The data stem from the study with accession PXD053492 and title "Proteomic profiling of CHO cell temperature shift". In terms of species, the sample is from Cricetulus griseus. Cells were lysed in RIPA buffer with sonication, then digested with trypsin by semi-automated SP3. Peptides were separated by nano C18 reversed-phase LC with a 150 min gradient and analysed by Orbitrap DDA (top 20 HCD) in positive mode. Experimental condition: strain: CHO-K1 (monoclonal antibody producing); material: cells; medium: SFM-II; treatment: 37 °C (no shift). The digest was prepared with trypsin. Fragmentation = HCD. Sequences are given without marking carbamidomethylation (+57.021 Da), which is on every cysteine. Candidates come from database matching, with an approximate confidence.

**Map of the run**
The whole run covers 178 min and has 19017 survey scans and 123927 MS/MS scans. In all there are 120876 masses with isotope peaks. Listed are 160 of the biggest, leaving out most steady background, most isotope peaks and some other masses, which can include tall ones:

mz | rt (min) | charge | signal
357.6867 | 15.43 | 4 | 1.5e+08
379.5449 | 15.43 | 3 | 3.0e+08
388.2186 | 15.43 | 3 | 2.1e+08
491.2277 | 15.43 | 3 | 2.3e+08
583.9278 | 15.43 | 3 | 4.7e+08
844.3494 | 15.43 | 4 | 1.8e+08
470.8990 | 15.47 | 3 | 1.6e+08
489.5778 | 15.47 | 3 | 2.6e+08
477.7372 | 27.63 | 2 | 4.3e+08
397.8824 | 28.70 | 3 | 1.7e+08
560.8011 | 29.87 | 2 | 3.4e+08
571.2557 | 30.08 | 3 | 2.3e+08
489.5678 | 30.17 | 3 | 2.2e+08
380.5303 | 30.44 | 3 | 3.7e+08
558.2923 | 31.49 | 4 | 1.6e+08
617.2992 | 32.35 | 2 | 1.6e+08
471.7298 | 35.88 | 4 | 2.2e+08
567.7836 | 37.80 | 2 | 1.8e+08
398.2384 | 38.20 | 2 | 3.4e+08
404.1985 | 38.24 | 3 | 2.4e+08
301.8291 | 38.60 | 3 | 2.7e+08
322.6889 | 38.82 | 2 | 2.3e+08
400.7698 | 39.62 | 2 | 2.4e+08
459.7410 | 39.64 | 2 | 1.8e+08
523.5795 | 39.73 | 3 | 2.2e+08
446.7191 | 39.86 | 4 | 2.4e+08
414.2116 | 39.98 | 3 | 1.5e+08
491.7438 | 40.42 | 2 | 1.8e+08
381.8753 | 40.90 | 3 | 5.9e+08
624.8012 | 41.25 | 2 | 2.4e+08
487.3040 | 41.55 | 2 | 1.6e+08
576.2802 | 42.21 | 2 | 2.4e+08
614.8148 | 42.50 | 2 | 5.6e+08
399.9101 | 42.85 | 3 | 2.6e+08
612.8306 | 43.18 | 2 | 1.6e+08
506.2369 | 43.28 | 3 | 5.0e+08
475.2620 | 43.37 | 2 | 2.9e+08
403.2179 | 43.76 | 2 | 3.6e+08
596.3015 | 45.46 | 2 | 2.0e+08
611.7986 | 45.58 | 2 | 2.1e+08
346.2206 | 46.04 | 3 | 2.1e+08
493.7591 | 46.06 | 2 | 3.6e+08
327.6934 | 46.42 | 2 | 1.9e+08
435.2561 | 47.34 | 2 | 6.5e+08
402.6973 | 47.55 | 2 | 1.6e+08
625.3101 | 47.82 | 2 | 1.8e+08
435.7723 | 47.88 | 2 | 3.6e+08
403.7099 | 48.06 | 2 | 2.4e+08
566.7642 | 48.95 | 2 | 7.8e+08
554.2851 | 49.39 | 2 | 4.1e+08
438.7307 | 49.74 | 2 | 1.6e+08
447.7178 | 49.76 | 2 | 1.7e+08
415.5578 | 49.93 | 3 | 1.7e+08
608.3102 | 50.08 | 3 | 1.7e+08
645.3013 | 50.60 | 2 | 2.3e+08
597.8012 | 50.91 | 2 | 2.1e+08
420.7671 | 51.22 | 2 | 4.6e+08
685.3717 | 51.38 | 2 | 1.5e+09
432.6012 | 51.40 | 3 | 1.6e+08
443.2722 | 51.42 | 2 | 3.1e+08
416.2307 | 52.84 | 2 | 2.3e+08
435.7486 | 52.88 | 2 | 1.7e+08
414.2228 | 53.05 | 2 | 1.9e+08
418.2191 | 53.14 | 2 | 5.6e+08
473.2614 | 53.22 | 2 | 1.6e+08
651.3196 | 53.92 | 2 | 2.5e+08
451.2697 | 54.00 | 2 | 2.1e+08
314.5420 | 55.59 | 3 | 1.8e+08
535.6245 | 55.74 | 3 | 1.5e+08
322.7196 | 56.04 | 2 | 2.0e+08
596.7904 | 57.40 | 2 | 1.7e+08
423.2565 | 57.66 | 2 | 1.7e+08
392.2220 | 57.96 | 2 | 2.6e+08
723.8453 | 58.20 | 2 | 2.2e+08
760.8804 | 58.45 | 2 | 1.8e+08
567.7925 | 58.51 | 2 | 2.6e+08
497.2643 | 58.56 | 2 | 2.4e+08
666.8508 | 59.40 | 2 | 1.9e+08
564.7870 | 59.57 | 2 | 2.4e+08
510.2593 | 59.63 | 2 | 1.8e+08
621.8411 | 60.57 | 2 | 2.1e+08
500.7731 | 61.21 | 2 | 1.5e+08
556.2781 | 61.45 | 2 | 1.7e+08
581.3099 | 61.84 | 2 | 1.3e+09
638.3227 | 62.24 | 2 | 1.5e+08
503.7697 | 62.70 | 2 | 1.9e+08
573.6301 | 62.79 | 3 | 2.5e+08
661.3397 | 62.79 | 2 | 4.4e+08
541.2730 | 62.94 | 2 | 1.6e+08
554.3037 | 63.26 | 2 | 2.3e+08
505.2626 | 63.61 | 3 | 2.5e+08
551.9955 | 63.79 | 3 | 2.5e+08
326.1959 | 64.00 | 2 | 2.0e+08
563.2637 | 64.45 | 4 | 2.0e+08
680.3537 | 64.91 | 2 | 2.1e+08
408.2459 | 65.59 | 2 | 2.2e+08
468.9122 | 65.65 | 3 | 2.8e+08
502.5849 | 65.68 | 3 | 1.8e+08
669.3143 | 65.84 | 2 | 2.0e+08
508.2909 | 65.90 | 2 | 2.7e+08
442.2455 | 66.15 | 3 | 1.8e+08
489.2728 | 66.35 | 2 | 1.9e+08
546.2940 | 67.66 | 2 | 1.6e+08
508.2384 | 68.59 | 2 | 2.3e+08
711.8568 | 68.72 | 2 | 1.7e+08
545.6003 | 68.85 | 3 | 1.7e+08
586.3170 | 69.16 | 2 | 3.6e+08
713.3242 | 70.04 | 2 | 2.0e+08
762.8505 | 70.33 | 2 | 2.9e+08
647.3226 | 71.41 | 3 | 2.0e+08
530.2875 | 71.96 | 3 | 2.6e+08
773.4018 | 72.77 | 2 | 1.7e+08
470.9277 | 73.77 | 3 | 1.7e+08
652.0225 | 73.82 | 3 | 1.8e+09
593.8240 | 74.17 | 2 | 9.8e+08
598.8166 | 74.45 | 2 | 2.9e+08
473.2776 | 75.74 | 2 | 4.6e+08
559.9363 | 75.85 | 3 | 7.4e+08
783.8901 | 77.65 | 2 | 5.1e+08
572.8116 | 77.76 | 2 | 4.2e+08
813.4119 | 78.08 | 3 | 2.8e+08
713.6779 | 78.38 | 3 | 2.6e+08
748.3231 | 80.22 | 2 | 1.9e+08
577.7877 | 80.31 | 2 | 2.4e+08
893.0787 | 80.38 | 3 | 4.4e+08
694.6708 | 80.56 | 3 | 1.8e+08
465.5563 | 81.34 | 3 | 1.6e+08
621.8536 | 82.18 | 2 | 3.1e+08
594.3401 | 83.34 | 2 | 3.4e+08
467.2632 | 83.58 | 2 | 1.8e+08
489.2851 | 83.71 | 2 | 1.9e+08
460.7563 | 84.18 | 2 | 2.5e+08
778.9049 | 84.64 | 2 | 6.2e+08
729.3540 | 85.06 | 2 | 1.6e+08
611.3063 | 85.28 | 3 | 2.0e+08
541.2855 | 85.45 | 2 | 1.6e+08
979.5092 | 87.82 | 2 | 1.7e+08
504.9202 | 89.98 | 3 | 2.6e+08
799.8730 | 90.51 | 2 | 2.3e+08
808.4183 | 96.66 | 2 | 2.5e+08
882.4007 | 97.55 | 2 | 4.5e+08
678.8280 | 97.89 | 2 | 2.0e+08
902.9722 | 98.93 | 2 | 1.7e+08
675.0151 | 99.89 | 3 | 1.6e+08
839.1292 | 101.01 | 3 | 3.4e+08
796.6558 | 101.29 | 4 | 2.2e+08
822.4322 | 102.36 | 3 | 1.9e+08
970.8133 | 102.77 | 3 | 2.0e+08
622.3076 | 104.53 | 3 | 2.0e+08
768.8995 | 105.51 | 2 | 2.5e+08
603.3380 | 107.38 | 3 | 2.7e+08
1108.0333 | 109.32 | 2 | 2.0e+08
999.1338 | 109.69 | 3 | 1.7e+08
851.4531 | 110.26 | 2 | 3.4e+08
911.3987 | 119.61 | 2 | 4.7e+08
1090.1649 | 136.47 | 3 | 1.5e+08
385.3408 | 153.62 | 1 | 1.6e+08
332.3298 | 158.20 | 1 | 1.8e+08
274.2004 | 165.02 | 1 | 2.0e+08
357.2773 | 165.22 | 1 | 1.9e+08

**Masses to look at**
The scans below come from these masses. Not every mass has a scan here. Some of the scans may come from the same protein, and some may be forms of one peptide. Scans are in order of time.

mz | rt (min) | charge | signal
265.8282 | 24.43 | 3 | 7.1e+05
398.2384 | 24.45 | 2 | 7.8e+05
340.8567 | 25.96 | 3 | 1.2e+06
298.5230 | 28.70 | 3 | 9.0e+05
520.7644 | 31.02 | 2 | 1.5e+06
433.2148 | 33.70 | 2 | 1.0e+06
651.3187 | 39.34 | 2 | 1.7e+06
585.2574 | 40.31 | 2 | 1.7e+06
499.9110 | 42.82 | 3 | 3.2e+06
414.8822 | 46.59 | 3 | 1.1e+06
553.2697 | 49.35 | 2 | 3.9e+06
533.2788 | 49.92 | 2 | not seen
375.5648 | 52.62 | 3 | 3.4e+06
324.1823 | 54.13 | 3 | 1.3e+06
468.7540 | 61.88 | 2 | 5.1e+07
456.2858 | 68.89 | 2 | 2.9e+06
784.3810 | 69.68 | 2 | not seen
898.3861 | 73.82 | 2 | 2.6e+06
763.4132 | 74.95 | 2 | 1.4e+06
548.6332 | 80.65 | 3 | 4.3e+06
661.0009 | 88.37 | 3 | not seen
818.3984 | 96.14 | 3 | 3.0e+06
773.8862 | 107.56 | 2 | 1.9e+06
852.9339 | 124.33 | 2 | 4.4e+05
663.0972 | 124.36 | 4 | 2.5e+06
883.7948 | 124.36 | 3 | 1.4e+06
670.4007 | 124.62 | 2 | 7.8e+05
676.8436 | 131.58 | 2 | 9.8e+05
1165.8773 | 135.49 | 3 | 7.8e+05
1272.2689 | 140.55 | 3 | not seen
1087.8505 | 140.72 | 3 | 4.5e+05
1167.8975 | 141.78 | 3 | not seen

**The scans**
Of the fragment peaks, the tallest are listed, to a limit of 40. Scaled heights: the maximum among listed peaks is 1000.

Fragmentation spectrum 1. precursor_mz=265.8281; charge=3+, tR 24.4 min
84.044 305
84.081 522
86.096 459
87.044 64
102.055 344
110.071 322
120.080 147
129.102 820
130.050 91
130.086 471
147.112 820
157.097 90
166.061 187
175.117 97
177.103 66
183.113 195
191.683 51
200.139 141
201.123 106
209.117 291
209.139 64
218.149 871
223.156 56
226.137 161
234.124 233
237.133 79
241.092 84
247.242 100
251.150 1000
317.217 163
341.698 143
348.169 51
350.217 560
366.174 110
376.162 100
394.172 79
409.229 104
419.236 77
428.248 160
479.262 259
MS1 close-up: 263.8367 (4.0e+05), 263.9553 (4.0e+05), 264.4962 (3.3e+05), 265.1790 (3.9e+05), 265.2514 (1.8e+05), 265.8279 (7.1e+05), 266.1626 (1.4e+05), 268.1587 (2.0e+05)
Ion assignments:
y1: 147.112
y2: 218.149
y3: 317.217
y6²⁺: 341.698
b2: 251.150
b3: 350.217
b4: 479.262
y1-H2O: 129.102
y1-NH3: 130.086
y2-H2O: 200.139
y2-NH3: 201.123
y4-H2O: 428.248
a2: 223.156
internal HV-CO: 209.139
internal HV: 237.133
internal HVE-H2O: 348.169
internal HVE: 366.174
imm E-H2O: 84.044
imm K-NH3: 84.081
imm L/I: 86.096
imm E: 102.055
imm H: 110.071
Plausible peptides:
1. LHVEVAK (confidence 99%)
Source protein: 17S U2 SnRNP complex component HTATSF1 (Htatsf1, A0A9J7K1F7)

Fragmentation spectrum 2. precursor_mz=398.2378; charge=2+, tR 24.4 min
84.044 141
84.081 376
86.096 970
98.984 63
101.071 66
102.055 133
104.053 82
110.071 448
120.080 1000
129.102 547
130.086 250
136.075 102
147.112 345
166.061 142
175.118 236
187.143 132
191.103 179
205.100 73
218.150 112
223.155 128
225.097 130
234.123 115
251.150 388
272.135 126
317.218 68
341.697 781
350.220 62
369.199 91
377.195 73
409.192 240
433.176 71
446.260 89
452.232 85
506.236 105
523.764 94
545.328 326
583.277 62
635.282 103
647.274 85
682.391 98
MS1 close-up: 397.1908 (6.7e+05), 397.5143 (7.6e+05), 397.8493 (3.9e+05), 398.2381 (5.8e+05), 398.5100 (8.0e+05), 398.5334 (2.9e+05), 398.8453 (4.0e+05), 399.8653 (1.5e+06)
Same neutral mass as scan 1, at another charge and at about the same time. Recurring here: that scan's b2, b3, y1, y2, y3 and y6²⁺.
Ion assignments:
y1: 147.112
y2: 218.150
y3: 317.218
y4: 446.260
y5: 545.328
y6: 682.391
y6²⁺: 341.697
b2: 251.150
b3: 350.220
y1-H2O: 129.102
y1-NH3: 130.086
a2: 223.155
imm E-H2O: 84.044
imm K-NH3: 84.081
imm L/I: 86.096
imm E: 102.055
imm H: 110.071
Plausible peptides:
1. LHVEVAK (confidence 99%)
Source protein: 17S U2 SnRNP complex component HTATSF1 (Htatsf1, A0A9J7K1F7)

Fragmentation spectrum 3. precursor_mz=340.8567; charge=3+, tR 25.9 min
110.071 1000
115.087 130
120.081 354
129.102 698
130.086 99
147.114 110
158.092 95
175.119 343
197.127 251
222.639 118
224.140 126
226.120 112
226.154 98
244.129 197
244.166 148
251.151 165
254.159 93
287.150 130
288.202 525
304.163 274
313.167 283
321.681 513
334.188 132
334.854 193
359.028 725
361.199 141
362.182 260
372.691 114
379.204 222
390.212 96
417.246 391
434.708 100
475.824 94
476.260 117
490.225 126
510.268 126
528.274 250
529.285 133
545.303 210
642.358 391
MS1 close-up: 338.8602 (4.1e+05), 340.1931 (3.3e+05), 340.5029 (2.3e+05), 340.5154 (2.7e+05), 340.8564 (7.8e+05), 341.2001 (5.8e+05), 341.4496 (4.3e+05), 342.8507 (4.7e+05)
Ion assignments:
y1: 175.119
y2: 288.202
y3: 417.246
y4: 545.303
y5: 642.358
y5²⁺: 321.681
y6²⁺: 390.212
b3: 379.204
b4: 476.260
y1-NH3: 158.092
y4-NH3: 528.274
y5-NH3²⁺: 313.167
b2-H2O: 224.140
b3-H2O: 361.199
b3-NH3: 362.182
parent-H2O³⁺: 334.854
internal PQ: 226.120
internal IH: 251.151
imm H: 110.071
Plausible peptides:
1. QIHPQELR (confidence 99%)
Source protein: DNA damage-binding protein 1 (Ddb1, A0A9J7FL88)

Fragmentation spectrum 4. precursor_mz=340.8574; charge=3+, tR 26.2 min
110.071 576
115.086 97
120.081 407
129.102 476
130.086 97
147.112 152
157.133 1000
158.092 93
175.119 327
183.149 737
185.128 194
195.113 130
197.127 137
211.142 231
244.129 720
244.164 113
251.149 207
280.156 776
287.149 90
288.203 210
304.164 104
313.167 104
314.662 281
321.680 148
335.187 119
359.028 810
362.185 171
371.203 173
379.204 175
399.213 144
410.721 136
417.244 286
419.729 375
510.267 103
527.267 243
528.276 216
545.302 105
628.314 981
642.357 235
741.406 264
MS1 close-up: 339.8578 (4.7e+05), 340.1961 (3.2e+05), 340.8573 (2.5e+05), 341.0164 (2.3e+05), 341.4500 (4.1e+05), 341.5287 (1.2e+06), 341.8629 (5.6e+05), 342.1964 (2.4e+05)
Same precursor as scan 3 and at about the same time. Recurring here: that scan's b3, y1, y2, y3, y4, y5 and y5²⁺.
Ion assignments:
y1: 175.119
y2: 288.203
y3: 417.244
y4: 545.302
y5: 642.357
y5²⁺: 321.680
b3: 379.204
y1-NH3: 158.092
y4-NH3: 528.276
y5-NH3²⁺: 313.167
b3-NH3: 362.185
imm H: 110.071
Plausible peptides:
1. QIHPQELR (confidence 99%)
Source protein: DNA damage-binding protein 1 (Ddb1, A0A9J7FL88)

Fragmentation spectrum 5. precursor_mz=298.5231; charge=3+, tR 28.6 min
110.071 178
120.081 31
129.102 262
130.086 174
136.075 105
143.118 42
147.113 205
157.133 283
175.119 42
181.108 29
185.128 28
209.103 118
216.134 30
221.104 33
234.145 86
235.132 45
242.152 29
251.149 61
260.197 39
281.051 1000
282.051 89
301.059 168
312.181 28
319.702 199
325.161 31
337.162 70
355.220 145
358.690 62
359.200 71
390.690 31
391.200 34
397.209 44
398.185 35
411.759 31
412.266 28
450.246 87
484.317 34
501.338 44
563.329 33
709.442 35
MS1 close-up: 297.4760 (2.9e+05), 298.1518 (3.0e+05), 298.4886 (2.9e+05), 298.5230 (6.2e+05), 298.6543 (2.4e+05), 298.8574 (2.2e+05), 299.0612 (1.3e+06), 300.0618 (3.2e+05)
Ion assignments:
y1: 147.113
y2: 260.197
y4: 501.338
y5²⁺: 319.702
y6²⁺: 355.220
y7²⁺: 411.759
b2: 185.128
y1-H2O: 129.102
y1-NH3: 130.086
a2: 157.133
internal AHQ: 337.162
internal IAHQ: 450.246
imm H: 110.071
Plausible peptides:
1. AIAHQLIK (confidence 99%)
Source protein: NAD-capped RNA hydrolase NUDT12 (A0A8C2LJW4)

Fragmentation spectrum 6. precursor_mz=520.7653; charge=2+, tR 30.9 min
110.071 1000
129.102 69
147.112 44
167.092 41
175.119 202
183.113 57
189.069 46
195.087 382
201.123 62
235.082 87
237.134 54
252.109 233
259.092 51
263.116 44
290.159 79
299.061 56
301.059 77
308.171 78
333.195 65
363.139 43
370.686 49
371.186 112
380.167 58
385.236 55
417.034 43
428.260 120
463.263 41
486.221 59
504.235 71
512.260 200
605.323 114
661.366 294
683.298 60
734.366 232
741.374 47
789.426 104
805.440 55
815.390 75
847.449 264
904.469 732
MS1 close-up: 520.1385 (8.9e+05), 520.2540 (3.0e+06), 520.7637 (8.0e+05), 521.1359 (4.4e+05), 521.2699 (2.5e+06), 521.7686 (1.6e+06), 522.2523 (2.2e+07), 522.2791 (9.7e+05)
Ion assignments:
y1: 175.119
y5: 661.366
y6: 789.426
b2: 252.109
b3: 380.167
b2-NH3: 235.082
b3-NH3: 363.139
imm H: 110.071
Plausible peptides:
1. NHQPFLER (confidence 35%)
2. something unlisted (confidence 65%)
Source protein: Probable ATP-dependent RNA helicase DDX5 (Ddx5, G3HCT4), if the peptide is right

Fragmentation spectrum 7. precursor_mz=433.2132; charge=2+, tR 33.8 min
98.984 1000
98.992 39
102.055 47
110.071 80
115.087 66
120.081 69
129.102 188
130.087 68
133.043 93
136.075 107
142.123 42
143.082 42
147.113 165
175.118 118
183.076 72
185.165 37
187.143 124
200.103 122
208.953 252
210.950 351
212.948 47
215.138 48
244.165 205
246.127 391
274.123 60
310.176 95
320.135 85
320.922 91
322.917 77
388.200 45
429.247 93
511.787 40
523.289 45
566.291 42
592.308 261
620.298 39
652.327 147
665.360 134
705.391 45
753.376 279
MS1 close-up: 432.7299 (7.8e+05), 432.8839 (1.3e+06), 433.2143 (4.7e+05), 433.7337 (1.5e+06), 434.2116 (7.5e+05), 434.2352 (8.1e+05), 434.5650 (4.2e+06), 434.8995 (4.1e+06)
Ion assignments:
y1: 147.113
y2: 244.165
y5: 429.247
y6: 592.308
y7: 705.391
b2: 274.123
y1-H2O: 129.102
y1-NH3: 130.087
a1: 133.043
a2: 246.127
imm Y: 136.075
Plausible peptides:
1. CIYGGAPK (confidence 99%)
Source protein: Probable ATP-dependent RNA helicase DDX5 (Ddx5, G3HCT4)

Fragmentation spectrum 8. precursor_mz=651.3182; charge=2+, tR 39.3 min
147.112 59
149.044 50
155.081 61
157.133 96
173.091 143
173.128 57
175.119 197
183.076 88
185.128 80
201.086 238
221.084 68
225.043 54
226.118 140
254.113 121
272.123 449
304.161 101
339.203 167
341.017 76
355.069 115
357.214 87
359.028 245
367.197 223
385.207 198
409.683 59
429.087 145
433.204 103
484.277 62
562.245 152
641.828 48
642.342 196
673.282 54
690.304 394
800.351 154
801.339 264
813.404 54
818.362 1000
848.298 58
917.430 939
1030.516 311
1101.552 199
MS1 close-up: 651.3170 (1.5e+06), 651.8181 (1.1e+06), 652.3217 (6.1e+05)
Ion assignments:
y1: 175.119
y2: 304.161
y3: 433.204
y4: 562.245
y5: 690.304
y6: 818.362
y6²⁺: 409.683
y7: 917.430
y8: 1030.516
y9: 1101.552
b2: 201.086
b3: 272.123
b4: 385.207
b5: 484.277
y5-NH3: 673.282
y6-H2O: 800.351
y6-NH3: 801.339
b2-H2O: 183.076
b3-H2O: 254.113
b4-H2O: 367.197
a2: 173.091
a4: 357.214
internal AL-CO: 157.133
internal AL: 185.128
Plausible peptides:
1. EAALVQQEEER (confidence 99%)
Source protein: Spliceosome associated factor 3, U4/U6 recycling protein (LOC100762447, A0A9J7FYV1)

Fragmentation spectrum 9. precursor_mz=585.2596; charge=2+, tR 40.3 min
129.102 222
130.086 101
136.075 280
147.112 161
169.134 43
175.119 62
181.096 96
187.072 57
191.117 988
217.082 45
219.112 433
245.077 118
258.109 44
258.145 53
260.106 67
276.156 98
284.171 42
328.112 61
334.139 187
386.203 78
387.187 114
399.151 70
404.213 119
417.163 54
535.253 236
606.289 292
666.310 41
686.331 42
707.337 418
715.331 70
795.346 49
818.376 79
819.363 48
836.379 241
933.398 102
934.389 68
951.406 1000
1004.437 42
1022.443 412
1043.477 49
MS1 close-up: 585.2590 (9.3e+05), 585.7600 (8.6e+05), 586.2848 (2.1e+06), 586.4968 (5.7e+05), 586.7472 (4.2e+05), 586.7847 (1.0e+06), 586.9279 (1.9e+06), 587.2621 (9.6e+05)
Ion assignments:
y1: 147.112
y2: 276.156
y3: 404.213
y4: 535.253
y5: 606.289
y6: 707.337
y7: 836.379
y8: 951.406
y9: 1022.443
b2: 219.112
b3: 334.139
y1-H2O: 129.102
y1-NH3: 130.086
y2-H2O: 258.145
y3-H2O: 386.203
y3-NH3: 387.187
y7-H2O: 818.376
y8-H2O: 933.398
y9-H2O: 1004.437
a2: 191.117
internal AD: 187.072
internal DE-CO: 217.082
internal DE: 245.077
internal QE: 258.109
internal MQ: 260.106
internal ADET: 417.163
Plausible peptides:
1. FADETAMQEK (confidence 99%)
Source protein: PrdX deacylase domain-containing protein 1 (LOC100765635, A0A061IQT4)

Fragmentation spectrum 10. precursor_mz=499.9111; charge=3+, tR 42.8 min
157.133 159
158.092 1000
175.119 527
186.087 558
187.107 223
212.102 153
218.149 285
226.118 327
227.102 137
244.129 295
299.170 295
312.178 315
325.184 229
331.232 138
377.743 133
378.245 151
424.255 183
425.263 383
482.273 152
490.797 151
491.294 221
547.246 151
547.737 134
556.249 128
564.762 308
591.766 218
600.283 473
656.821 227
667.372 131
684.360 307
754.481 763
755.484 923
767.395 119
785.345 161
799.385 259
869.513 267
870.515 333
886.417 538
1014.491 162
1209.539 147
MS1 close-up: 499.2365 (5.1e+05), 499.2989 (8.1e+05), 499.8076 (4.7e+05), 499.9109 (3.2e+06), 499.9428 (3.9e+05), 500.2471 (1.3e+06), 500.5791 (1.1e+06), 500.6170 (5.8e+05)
Ion assignments:
y1: 175.119
y2: 312.178
y3: 425.263
y5: 684.360
y6: 799.385
y7: 886.417
y9²⁺: 564.762
y10²⁺: 600.283
y11²⁺: 656.821
b2: 186.087
b3: 299.170
y9-NH3²⁺: 556.249
y10-NH3²⁺: 591.766
a2: 158.092
Plausible peptides:
1. NALANQSDCVLHR (confidence 99%)
Source protein: Anaphase-promoting complex subunit 7 (H671_4g11508, A0A061I5E3)

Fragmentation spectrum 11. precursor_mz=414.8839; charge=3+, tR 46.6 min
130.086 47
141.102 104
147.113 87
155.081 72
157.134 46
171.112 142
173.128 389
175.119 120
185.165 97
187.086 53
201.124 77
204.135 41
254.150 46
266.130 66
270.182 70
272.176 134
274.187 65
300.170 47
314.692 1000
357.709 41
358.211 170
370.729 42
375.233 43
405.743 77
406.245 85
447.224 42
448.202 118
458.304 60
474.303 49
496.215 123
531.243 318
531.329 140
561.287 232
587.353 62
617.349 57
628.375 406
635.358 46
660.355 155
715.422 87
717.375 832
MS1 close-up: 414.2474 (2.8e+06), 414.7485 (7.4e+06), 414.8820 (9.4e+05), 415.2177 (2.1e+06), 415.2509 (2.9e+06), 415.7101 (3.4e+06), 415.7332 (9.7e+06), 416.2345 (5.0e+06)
Ion assignments: nothing assigned
Plausible peptides: unidentified

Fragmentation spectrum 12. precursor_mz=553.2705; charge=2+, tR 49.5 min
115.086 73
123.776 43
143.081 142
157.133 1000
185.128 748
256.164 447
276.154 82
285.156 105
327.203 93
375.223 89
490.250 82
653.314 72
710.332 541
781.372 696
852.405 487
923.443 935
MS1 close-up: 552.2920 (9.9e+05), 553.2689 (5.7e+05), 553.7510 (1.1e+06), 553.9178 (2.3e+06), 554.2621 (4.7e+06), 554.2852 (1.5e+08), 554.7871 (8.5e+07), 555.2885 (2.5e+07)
Ion assignments:
y2: 276.154
b2: 185.128
a2: 157.133
Plausible peptides:
1. ALEESTAQEK (confidence 25%)
2. something unlisted (confidence 75%)
Source protein: Forkhead-associated domain-containing protein 1 isoform X2 (Fhad1, A0A9J7GML3), if the peptide is right

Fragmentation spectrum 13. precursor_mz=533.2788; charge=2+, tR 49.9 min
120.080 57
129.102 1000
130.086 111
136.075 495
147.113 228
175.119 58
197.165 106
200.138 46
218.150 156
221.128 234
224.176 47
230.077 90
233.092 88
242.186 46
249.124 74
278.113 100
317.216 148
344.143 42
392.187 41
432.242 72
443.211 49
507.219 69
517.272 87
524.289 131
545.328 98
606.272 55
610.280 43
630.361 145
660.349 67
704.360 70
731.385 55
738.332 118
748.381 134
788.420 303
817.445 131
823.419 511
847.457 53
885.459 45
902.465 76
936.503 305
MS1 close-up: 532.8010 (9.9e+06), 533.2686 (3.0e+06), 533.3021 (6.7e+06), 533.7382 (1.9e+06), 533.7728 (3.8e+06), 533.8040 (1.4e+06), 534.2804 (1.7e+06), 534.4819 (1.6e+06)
Ion assignments:
y1: 147.113
y2: 218.150
y3: 317.216
y4: 432.242
y5: 545.328
y6: 660.349
y7: 823.419
y8: 936.503
y1-H2O: 129.102
y1-NH3: 130.086
y2-H2O: 200.138
internal DID: 344.143
internal DIDV: 443.211
imm Y: 136.075
Plausible peptides:
1. ELYDIDVAK (confidence 90%)
Source protein: a variant or close relative of Large ribosomal subunit protein uL23 (I79_022895, G3IGI0)

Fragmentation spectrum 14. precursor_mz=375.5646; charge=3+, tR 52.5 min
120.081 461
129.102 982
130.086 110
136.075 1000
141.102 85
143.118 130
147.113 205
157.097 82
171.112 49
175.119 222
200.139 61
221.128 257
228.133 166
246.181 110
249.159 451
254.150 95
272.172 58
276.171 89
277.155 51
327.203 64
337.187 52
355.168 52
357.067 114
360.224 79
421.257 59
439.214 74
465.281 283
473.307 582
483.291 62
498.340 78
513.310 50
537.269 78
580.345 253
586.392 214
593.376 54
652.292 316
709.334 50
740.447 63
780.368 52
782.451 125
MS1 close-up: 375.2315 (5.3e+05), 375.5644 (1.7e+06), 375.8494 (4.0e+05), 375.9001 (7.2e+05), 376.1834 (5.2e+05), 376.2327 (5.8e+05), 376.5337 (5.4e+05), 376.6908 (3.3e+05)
Ion assignments:
y5: 483.291
y6: 580.345
y10²⁺: 513.310
b2: 157.097
a2: 129.102
internal PPAA: 337.187
internal PPAAK: 465.281
imm F: 120.081
Plausible peptides:
1. VGLFKPPAAKP (confidence 80%)
2. something unlisted (confidence 20%)

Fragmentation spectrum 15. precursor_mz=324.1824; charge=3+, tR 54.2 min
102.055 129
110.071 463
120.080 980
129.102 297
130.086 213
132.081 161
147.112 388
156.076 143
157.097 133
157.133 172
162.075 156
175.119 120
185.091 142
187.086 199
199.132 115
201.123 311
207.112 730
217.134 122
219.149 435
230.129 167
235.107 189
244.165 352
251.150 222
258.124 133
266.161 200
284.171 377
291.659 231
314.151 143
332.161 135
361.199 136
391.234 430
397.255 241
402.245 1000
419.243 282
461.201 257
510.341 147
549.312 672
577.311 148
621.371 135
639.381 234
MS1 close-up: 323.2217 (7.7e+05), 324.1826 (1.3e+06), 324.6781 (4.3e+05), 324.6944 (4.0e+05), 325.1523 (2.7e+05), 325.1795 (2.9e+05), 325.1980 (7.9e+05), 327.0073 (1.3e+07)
Ion assignments:
y1: 147.112
y2: 284.171
y3: 397.255
y3²⁺: 199.132
y4: 510.341
y5: 639.381
b2: 185.091
b3: 332.161
b4: 461.201
y1-H2O: 129.102
y1-NH3: 130.086
y2-H2O: 266.161
y5-H2O: 621.371
b3-H2O: 314.151
a2: 157.097
imm E: 102.055
imm H: 110.071
imm F: 120.080
Plausible peptides:
1. PSFELLHK (confidence 99%)
Source protein: DNA damage-binding protein 1 (Ddb1, A0A9J7FL88)

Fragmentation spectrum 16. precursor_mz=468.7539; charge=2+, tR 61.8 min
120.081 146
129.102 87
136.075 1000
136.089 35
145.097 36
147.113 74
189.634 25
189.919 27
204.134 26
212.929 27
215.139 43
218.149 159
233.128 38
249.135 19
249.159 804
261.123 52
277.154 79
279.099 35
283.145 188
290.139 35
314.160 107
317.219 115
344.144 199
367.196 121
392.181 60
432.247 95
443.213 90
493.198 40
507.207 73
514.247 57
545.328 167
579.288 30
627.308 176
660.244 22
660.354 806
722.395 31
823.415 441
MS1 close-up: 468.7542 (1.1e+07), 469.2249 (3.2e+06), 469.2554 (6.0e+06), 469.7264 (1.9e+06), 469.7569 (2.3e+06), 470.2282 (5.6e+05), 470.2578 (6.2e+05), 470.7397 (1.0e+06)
Relative to scan 13, this peptide measures about 129.05 Da lighter. Recurring here: that scan's y1, y2, y3, y4, y5, y6 and y7.
Ion assignments:
y1: 147.113
y2: 218.149
y3: 317.219
y4: 432.247
y5: 545.328
y6: 660.354
y7: 823.415
b2: 277.154
b3: 392.181
y1-H2O: 129.102
a2: 249.159
internal YD: 279.099
internal DID: 344.144
internal DIDV: 443.213
internal YDID: 507.207
imm Y: 136.075
Plausible peptides:
1. LYDIDVAK (confidence 99%)
Source protein: Large ribosomal subunit protein uL23 (I79_022895, G3IGI0)

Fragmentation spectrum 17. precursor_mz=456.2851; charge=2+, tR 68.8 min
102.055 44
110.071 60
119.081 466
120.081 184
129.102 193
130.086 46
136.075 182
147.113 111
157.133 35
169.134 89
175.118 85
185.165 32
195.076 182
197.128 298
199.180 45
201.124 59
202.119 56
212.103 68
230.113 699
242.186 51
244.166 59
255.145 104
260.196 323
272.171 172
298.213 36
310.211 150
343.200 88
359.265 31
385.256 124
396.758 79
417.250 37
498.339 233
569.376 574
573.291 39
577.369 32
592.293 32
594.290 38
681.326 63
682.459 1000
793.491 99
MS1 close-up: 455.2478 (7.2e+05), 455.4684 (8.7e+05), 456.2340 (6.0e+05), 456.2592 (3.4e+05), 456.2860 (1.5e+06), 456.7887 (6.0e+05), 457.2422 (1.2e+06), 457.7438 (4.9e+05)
Ion assignments:
y1: 175.118
y2: 272.171
y3: 385.256
y4: 498.339
y5: 569.376
y6: 682.459
b2: 230.113
b3: 343.200
y2-NH3: 255.145
y7-NH3: 793.491
b2-H2O: 212.103
a2: 202.119
internal LAL: 298.213
Plausible peptides:
1. TQLALLPR (confidence 99%)
Source protein: Spliceosome associated factor 3, U4/U6 recycling protein (LOC100762447, A0A9J7FYV1)

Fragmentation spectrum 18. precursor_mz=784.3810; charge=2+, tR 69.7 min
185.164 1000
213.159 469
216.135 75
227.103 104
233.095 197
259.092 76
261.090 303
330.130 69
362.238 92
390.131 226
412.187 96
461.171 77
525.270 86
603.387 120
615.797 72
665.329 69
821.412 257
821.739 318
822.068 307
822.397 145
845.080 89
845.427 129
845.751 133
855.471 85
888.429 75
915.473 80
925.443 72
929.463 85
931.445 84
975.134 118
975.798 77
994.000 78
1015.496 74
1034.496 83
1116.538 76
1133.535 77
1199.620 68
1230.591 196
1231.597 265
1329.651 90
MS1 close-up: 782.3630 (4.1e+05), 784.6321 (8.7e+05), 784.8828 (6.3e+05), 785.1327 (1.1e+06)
Ion assignments:
y7: 888.429
b9: 1015.496
b10: 1116.538
b11: 1230.591
b11²⁺: 615.797
b11+i: 1231.597
Plausible peptides:
1. SFTTRSTFSTNYR (confidence 90%)

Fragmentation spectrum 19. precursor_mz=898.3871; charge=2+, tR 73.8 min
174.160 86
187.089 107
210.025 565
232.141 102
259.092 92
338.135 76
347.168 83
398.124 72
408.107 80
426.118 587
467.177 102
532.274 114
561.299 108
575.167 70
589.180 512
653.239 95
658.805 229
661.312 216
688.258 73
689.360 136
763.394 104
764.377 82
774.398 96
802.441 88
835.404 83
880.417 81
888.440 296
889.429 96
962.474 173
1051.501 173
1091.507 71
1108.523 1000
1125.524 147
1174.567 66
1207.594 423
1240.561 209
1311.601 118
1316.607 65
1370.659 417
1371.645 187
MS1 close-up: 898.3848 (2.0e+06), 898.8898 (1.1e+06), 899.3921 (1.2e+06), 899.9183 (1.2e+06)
Ion assignments:
y2: 232.141
y3: 347.168
y5: 561.299
y6: 689.360
y7: 802.441
y8: 962.474
y10: 1240.561
y11: 1311.601
y9-NH3: 1108.523
b3-H2O: 338.135
b4-H2O: 467.177
b6-H2O: 653.239
Plausible peptides:
1. EPEEADYCIQTLDGR (confidence 99%)
Source protein: 17S U2 SnRNP complex component HTATSF1 (Htatsf1, A0A9J7K1F7)

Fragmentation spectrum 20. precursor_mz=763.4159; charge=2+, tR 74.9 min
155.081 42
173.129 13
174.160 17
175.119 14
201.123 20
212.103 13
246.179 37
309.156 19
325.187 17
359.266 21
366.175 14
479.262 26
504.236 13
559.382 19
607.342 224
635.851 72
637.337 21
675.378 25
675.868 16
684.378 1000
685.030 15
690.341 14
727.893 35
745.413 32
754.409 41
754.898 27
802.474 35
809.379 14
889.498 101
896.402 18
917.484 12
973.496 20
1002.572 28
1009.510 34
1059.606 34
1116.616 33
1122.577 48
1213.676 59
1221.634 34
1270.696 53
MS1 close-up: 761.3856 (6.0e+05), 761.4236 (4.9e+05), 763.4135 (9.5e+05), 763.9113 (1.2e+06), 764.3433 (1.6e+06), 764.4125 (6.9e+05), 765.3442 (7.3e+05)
Ion assignments:
y2: 246.179
y3: 359.266
y5: 559.382
y8: 802.474
y9: 889.498
y10: 1002.572
y11: 1059.606
y12: 1116.616
y13: 1213.676
y13²⁺: 607.342
y14: 1270.696
y14²⁺: 635.851
y15²⁺: 684.378
y16²⁺: 727.893
b8: 637.337
y15-H2O²⁺: 675.378
y15-NH3²⁺: 675.868
parent-H2O²⁺: 754.409
parent-NH3²⁺: 754.898
internal PG: 155.081
internal LS-CO: 173.129
internal LS: 201.123
internal GPG: 212.103
internal PGPG: 309.156
internal PGGL: 325.187
internal PGPGG: 366.175
internal PGPGGL: 479.262
Plausible peptides:
1. ASPGPGGLSGGESLLVK (confidence 99%)
Source protein: Striatin-4 (A0A8C2LED1)

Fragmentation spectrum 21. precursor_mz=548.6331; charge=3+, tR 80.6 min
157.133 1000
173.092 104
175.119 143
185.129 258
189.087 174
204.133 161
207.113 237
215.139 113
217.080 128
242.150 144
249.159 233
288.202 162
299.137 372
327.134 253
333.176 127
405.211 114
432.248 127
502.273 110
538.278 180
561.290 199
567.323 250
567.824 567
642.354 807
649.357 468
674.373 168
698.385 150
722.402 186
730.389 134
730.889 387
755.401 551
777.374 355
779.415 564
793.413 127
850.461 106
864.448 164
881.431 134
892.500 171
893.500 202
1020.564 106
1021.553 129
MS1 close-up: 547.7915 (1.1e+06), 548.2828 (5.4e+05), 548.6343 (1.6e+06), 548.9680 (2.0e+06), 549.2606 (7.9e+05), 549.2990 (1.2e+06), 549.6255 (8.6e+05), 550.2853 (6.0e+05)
Relative to scan 4, the neutral mass is about 623.33 Da heavier. Recurring here: that scan's y1, y2 and y5.
Ion assignments:
y1: 175.119
y2: 288.202
y5: 642.354
y6: 779.415
y7: 892.500
y8: 1020.564
y9²⁺: 567.323
y11²⁺: 730.389
b2: 185.129
y8-NH3²⁺: 502.273
a2: 157.133
internal YLQ: 405.211
Plausible peptides:
1. ALYYLQIHPQELR (confidence 99%)
Source protein: DNA damage-binding protein 1 (Ddb1, A0A9J7FL88)

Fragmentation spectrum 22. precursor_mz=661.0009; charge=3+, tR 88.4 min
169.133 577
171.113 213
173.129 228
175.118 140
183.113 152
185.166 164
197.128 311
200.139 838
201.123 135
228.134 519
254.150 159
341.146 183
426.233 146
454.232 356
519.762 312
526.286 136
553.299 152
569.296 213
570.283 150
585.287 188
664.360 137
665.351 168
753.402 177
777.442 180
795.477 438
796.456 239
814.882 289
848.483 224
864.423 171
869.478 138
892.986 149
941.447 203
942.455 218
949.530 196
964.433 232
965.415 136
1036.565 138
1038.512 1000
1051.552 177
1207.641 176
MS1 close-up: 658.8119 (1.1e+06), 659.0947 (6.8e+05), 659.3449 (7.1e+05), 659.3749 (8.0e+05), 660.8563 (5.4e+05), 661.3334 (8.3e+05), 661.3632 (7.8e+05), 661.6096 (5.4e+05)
Ion assignments:
y1: 175.118
y9: 941.447
y10: 1038.512
y10²⁺: 519.762
y11²⁺: 569.296
b2: 228.134
a2: 200.139
internal PEN: 341.146
internal PENL: 454.232
internal PENLV: 553.299
y9+i: 942.455
Plausible peptides:
1. NIYPENLVPSFPHGPSGR (confidence 90%)
Source protein: TRAF-type zinc finger domain-containing protein 1 (H671_4g11811, A0A061I8Z0)

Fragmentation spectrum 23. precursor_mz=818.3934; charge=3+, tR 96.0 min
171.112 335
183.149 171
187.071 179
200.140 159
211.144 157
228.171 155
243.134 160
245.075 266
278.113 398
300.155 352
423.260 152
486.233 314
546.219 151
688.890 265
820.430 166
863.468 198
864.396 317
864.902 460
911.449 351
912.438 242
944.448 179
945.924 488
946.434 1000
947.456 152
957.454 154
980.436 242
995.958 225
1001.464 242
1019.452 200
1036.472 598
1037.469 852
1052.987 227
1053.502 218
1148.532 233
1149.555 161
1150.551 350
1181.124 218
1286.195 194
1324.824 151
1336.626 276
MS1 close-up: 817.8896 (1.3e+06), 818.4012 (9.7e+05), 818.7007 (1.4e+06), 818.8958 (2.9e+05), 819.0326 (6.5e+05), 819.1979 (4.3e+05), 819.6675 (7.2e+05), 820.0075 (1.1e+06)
Ion assignments: nothing assigned
Plausible peptides: no reliable match

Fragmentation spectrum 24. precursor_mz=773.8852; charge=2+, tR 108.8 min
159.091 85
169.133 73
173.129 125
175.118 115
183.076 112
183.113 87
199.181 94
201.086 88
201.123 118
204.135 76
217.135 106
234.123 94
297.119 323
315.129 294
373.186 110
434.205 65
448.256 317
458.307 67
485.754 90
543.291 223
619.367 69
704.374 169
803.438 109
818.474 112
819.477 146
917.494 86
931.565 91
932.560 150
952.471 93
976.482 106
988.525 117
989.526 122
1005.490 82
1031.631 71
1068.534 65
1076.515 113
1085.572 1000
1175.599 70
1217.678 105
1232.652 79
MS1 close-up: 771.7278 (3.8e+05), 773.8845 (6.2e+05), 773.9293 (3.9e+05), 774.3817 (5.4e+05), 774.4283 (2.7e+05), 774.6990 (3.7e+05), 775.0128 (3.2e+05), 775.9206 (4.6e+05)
Ion assignments:
y1: 175.118
y4: 458.307
y6: 704.374
y7: 803.438
y9: 988.525
y10: 1085.572
y10²⁺: 543.291
y11: 1232.652
b2: 201.086
b3: 315.129
y9-H2O²⁺: 485.754
b2-H2O: 183.076
b3-H2O: 297.119
y9+i: 989.526
Plausible peptides:
1. EANFPANVMDVIAR (confidence 99%)
Source protein: Probable ATP-dependent RNA helicase DDX5 (Ddx5, G3HCT4)

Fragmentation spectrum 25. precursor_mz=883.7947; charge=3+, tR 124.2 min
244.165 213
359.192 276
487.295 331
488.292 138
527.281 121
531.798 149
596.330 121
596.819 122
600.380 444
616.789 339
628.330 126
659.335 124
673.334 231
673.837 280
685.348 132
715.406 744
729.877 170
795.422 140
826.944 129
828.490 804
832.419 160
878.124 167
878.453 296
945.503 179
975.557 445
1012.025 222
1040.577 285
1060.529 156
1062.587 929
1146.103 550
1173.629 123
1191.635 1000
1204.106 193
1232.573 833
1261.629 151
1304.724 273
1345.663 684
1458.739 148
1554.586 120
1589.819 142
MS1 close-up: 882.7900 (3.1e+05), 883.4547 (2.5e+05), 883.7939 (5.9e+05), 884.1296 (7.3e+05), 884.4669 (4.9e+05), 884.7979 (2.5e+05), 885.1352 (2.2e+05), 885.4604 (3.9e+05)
Ion assignments:
y2: 244.165
y4: 487.295
y5: 600.380
y6: 715.406
y7: 828.490
y8: 975.557
y8²⁺: 488.292
y9: 1062.587
y9²⁺: 531.798
y10: 1191.635
y10²⁺: 596.330
y11: 1304.724
y14²⁺: 795.422
y21²⁺: 1146.103
b3: 359.192
b5: 527.281
b6: 628.330
b7: 685.348
b8: 832.419
b9: 945.503
b10: 1060.529
b12: 1232.573
b12²⁺: 616.789
b13: 1345.663
b13²⁺: 673.334
b14: 1458.739
b14²⁺: 729.877
y10-H2O: 1173.629
parent-NH3³⁺: 878.124
b13²⁺+i: 673.837
parent-NH3³⁺+i: 878.453
Plausible peptides:
1. KTEPATGFIDGDLIESFLDISRPK (confidence 99%)
Source protein: DNA damage-binding protein 1 (Ddb1, A0A9J7FL88)

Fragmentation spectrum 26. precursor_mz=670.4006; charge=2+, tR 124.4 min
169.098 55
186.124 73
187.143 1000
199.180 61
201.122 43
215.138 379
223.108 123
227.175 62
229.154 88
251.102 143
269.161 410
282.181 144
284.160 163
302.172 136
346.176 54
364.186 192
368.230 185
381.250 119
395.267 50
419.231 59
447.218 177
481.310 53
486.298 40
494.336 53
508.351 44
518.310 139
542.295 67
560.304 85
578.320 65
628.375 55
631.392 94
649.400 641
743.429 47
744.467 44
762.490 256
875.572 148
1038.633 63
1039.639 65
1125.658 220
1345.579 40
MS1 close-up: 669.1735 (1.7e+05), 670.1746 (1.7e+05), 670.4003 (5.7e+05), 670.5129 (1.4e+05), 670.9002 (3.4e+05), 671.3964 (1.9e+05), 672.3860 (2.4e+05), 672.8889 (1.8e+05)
Ion assignments:
y2: 269.161
y3: 368.230
y4: 481.310
y6: 649.400
y7: 762.490
y8: 875.572
y9: 1038.633
y10: 1125.658
b2: 215.138
b3: 302.172
b5: 578.320
b3-H2O: 284.160
b4-H2O: 447.218
b5-H2O: 560.304
a2: 187.143
internal PA: 169.098
internal LL-CO: 199.180
internal LS: 201.122
internal SY-CO: 223.108
internal LL: 227.175
internal SY: 251.102
internal LPA: 282.181
internal LSY-H2O: 346.176
internal LSY: 364.186
internal PAIV: 381.250
internal LLPA: 395.267
internal PAIVH: 518.310
y9+i: 1039.639
Plausible peptides:
1. TLSYLLPAIVHI (confidence 99%)
Source protein: Probable ATP-dependent RNA helicase DDX5 (Ddx5, G3HCT4)

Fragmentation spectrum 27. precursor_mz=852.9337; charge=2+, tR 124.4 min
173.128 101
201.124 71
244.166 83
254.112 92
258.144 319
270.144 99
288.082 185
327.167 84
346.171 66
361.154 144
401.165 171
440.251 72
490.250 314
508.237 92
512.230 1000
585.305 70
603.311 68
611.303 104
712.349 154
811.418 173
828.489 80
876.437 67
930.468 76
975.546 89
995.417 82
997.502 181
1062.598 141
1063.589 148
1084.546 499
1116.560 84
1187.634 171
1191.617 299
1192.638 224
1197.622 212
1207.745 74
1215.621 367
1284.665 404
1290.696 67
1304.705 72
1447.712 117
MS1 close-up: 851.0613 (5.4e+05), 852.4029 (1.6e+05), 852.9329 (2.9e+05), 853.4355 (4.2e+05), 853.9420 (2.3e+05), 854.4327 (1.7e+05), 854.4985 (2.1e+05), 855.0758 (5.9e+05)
Compared with scan 25, the neutral mass is about 944.51 Da lighter. The two peak together, so the shorter may have broken off the longer in the ion source. The peaks in common include that scan's y2, y7, y8, y9, y10 and y11.
Ion assignments:
y2: 244.166
y7: 828.489
y8: 975.546
y9: 1062.598
y10: 1191.617
y11: 1304.705
b3: 288.082
b4: 401.165
Plausible peptides:
1. DGDLIESFLDISRPK (confidence 90%)
Source protein: DNA damage-binding protein 1 (Ddb1, A0A9J7FL88)

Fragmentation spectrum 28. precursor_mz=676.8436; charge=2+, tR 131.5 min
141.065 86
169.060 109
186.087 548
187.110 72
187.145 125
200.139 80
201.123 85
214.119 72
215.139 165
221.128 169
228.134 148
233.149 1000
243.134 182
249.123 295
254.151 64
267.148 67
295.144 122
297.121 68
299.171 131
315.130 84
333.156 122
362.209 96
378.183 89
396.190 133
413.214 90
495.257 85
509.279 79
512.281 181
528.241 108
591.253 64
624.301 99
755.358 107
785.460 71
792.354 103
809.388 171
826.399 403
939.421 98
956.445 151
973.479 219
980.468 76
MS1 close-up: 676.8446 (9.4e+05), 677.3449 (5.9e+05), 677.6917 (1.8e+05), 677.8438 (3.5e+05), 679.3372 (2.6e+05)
Ion assignments:
y2: 233.149
b2: 186.087
b3: 299.171
b4: 413.214
b5: 512.281
b7: 755.358
b8: 826.399
b9: 973.479
y2-H2O: 215.139
y3-H2O: 362.209
y4-H2O: 509.279
b2-NH3: 169.060
b4-NH3: 396.190
b5-NH3: 495.257
b6-NH3: 624.301
b9-NH3: 956.445
internal NI-CO: 200.139
internal NV: 214.119
internal FT-CO: 221.128
internal NI: 228.134
internal FT: 249.123
internal FF-CO: 267.148
internal FF: 295.144
internal ENA-H2O: 297.121
internal ENA: 315.130
internal NAF: 333.156
Plausible peptides:
1. ANINVENAFFTL (confidence 99%)
Source protein: small monomeric GTPase (Rab8a, A0A8C2MG41)

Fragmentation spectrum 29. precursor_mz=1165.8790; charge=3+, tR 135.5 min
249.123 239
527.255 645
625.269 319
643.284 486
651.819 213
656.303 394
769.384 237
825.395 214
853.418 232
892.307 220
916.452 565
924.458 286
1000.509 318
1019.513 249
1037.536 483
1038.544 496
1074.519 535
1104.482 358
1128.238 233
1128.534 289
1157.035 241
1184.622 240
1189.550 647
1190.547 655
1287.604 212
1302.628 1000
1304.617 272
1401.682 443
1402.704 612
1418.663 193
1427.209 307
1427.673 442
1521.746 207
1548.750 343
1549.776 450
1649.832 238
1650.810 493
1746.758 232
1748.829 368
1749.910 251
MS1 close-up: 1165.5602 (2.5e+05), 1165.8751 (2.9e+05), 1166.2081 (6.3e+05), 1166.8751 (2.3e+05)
Ion assignments:
y5: 527.255
y6: 656.303
y7: 769.384
y8: 916.452
y10: 1074.519
y11: 1189.550
y12: 1302.628
y12²⁺: 651.819
y13: 1401.682
y14: 1548.750
y15: 1649.832
b7: 643.284
b9: 853.418
b10: 924.458
b11: 1037.536
b12: 1184.622
b17: 1746.758
b7-H2O: 625.269
internal TF: 249.123
b11+i: 1038.544
y11+i: 1190.547
Plausible peptides:
1. VGPGCATPLALFCDDGDVTFVLDSAFLEGGHEK at M+1 (confidence 99%)
Source protein: PrdX deacylase domain-containing protein 1 (LOC100765635, A0A061IQT4)

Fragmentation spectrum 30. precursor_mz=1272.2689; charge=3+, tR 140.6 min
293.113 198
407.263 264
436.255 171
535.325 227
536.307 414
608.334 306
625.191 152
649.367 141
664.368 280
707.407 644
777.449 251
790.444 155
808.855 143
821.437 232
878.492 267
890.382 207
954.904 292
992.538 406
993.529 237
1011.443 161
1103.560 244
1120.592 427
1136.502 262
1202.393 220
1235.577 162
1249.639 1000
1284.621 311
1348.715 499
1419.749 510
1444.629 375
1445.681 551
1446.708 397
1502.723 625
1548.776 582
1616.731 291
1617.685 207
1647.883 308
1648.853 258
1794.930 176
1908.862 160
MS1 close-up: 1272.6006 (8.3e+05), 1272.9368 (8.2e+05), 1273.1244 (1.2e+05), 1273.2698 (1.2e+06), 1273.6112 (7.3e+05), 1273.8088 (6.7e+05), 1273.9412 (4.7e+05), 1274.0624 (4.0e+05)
Ion assignments:
y9: 1136.502
y10: 1235.577
y13: 1502.723
Plausible peptides:
1. LNVDSNEQGSYVVAMETFTNLGPIVDMCVVDLER (confidence 60%)
2. something unlisted (confidence 40%)
Source protein: DNA damage-binding protein 1 (Ddb1, A0A9J7FL88), if the peptide is right
Further peaks fit a co-eluting peptide: ATPPQIVNGDQYCGDYELFVEAVEQNTLQEFLK (3+), giving y3 407.263, y4 536.307, y5 664.368, b7 707.407, y6 777.449, y7 878.492, y8 992.538, y10 1249.639, b12 1284.621, y11 1348.715, y12 1419.749, y15 1794.930

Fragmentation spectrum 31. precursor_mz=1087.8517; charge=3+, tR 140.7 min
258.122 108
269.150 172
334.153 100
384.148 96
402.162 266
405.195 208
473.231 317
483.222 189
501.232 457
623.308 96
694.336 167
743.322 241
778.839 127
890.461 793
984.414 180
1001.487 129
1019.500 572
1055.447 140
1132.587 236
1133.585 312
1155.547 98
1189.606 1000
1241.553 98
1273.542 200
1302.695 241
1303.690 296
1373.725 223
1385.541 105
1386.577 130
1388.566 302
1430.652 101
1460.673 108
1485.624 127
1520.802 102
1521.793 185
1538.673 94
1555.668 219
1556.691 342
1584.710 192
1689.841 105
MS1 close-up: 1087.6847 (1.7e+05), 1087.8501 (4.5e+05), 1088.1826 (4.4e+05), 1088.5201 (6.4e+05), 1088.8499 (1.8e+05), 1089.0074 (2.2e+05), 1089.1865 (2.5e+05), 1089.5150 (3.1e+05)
Ion assignments:
y5: 623.308
y6: 694.336
y8: 890.461
y9: 1019.500
y10: 1132.587
y11: 1189.606
y12: 1302.695
y13: 1373.725
y14: 1520.802
b4: 402.162
b5: 501.232
b15: 1555.668
y9-H2O: 1001.487
y15-NH3: 1689.841
b4-H2O: 384.148
b5-H2O: 483.222
b15-NH3: 1538.673
internal AW: 258.122
internal WF: 334.153
internal AWF: 405.195
y10+i: 1133.585
y12+i: 1303.690
y14+i: 1521.793
Plausible peptides:
1. NTEGVPEEDEDGLVAWFALGIEPVAAEEFK (confidence 90%)
Source protein: NAD-capped RNA hydrolase NUDT12 (A0A8C2LJW4)

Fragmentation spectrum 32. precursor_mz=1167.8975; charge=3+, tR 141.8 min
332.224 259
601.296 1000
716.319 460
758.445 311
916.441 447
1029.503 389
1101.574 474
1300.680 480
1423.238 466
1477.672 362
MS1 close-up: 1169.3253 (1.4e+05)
Ion assignments:
y5: 601.296
y6: 716.319
y8: 916.441
y12: 1300.680
b7: 758.445
Plausible peptides:
1. ILGDFLVAVNEYQEAMDQYSIALSLDPNDQK at M+2 (confidence 30%)
2. ILGDFLVAVN[+0.9840]EYQEAMDQYSIALSLDPNDQK at M+1 (confidence 20%)
3. ILGDFLVAVNEYQEAMDQ[+0.9840]YSIALSLDPNDQK at M+1 (confidence 5%)
4. ILGDFLVAVNEYQ[+0.9840]EAMDQYSIALSLDPNDQK at M+1 (confidence 5%)
5. something unlisted (confidence 40%)
Source protein: Anaphase-promoting complex subunit 7 (H671_4g11508, A0A061I5E3), if the peptide is right

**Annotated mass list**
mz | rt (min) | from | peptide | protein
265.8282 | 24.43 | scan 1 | LHVEVAK | Htatsf1
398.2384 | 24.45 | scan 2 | LHVEVAK | Htatsf1
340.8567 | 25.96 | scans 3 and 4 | QIHPQELR | Ddb1
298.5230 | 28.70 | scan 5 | AIAHQLIK | NAD-capped RNA hydrolase NUDT12 (A0A8C2LJW4)
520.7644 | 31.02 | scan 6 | NHQPFLER (only a guess) | Ddx5, if the peptide is right
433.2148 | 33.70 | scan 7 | CIYGGAPK | Ddx5
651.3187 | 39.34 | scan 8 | EAALVQQEEER | Spliceosome associated factor 3, U4/U6 recycling protein (A0A9J7FYV1)
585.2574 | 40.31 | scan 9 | FADETAMQEK | PrdX deacylase domain-containing protein 1 (A0A061IQT4)
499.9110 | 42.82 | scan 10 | NALANQSDCVLHR | Anaphase-promoting complex subunit 7 (A0A061I5E3)
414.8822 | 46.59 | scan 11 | no label | -
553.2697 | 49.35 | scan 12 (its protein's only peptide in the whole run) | ALEESTAQEK (only a guess) | Fhad1, if the peptide is right (rests on one peptide)
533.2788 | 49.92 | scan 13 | ELYDIDVAK | a variant or close relative of Large ribosomal subunit protein uL23 (G3IGI0)
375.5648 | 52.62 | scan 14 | VGLFKPPAAKP (uncertain) | -
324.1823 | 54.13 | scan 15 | PSFELLHK | Ddb1
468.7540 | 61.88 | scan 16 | LYDIDVAK | Large ribosomal subunit protein uL23 (G3IGI0)
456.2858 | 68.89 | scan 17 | TQLALLPR | Spliceosome associated factor 3, U4/U6 recycling protein (A0A9J7FYV1)
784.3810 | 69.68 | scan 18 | SFTTRSTFSTNYR | -
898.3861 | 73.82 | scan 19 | EPEEADYCIQTLDGR | Htatsf1
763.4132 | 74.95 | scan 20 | ASPGPGGLSGGESLLVK | Striatin-4 (A0A8C2LED1)
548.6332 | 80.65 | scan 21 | ALYYLQIHPQELR | Ddb1
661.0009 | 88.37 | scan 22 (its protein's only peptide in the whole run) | NIYPENLVPSFPHGPSGR | TRAF-type zinc finger domain-containing protein 1 (A0A061I8Z0) (rests on one peptide)
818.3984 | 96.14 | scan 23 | no label | -
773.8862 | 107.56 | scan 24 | EANFPANVMDVIAR | Ddx5
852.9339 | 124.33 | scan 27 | DGDLIESFLDISRPK | Ddb1
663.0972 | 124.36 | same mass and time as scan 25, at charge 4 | KTEPATGFIDGDLIESFLDISRPK | Ddb1
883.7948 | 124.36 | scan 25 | KTEPATGFIDGDLIESFLDISRPK | Ddb1
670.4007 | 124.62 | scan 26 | TLSYLLPAIVHI | Ddx5
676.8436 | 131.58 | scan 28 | ANINVENAFFTL | Rab8a
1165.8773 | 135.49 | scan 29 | VGPGCATPLALFCDDGDVTFVLDSAFLEGGHEK at M+1 | PrdX deacylase domain-containing protein 1 (A0A061IQT4)
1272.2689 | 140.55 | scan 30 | LNVDSNEQGSYVVAMETFTNLGPIVDMCVVDLER (uncertain) | Ddb1, if the peptide is right
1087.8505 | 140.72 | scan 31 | NTEGVPEEDEDGLVAWFALGIEPVAAEEFK | NAD-capped RNA hydrolase NUDT12 (A0A8C2LJW4)
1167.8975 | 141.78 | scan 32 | ILGDFLVAVNEYQEAMDQYSIALSLDPNDQK at M+2 (only a guess) | Anaphase-promoting complex subunit 7 (A0A061I5E3), if the peptide is right

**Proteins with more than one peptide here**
- Scans 1, 2 and 19: 2 peptides of 17S U2 SnRNP complex component HTATSF1 (Htatsf1, A0A9J7K1F7). These scans cover residues 212-218 and 322-336 of its 788 residues.
- Scans 3, 4, 15, 21, 25 and 27: 5 peptides of DNA damage-binding protein 1 (Ddb1, A0A9J7FL88). These scans cover residues 527-539, 584-591 and 1093-1116 of its 1152 residues. Scan 30 may belong here too.
- Scans 5 and 31: 2 peptides of NAD-capped RNA hydrolase NUDT12 (A0A8C2LJW4). These scans cover residues 212-241 and 446-453 of its 470 residues.
- Scans 7, 24 and 26: 3 peptides of Probable ATP-dependent RNA helicase DDX5 (Ddx5, G3HCT4). These scans cover residues 98-111, 145-156 and 200-207 of its 615 residues. Scan 6 may belong here too.
- Scans 8 and 17: 2 peptides of Spliceosome associated factor 3, U4/U6 recycling protein (LOC100762447, A0A9J7FYV1). These scans cover residues 606-616 and 929-936 of its 980 residues.
- Scans 9 and 29: 2 peptides of PrdX deacylase domain-containing protein 1 (LOC100765635, A0A061IQT4). These scans cover residues 89-98 and 101-133 of its 169 residues.
- Scans 13 and 16: 2 peptides of Large ribosomal subunit protein uL23 (I79_022895, G3IGI0) or of its close relatives.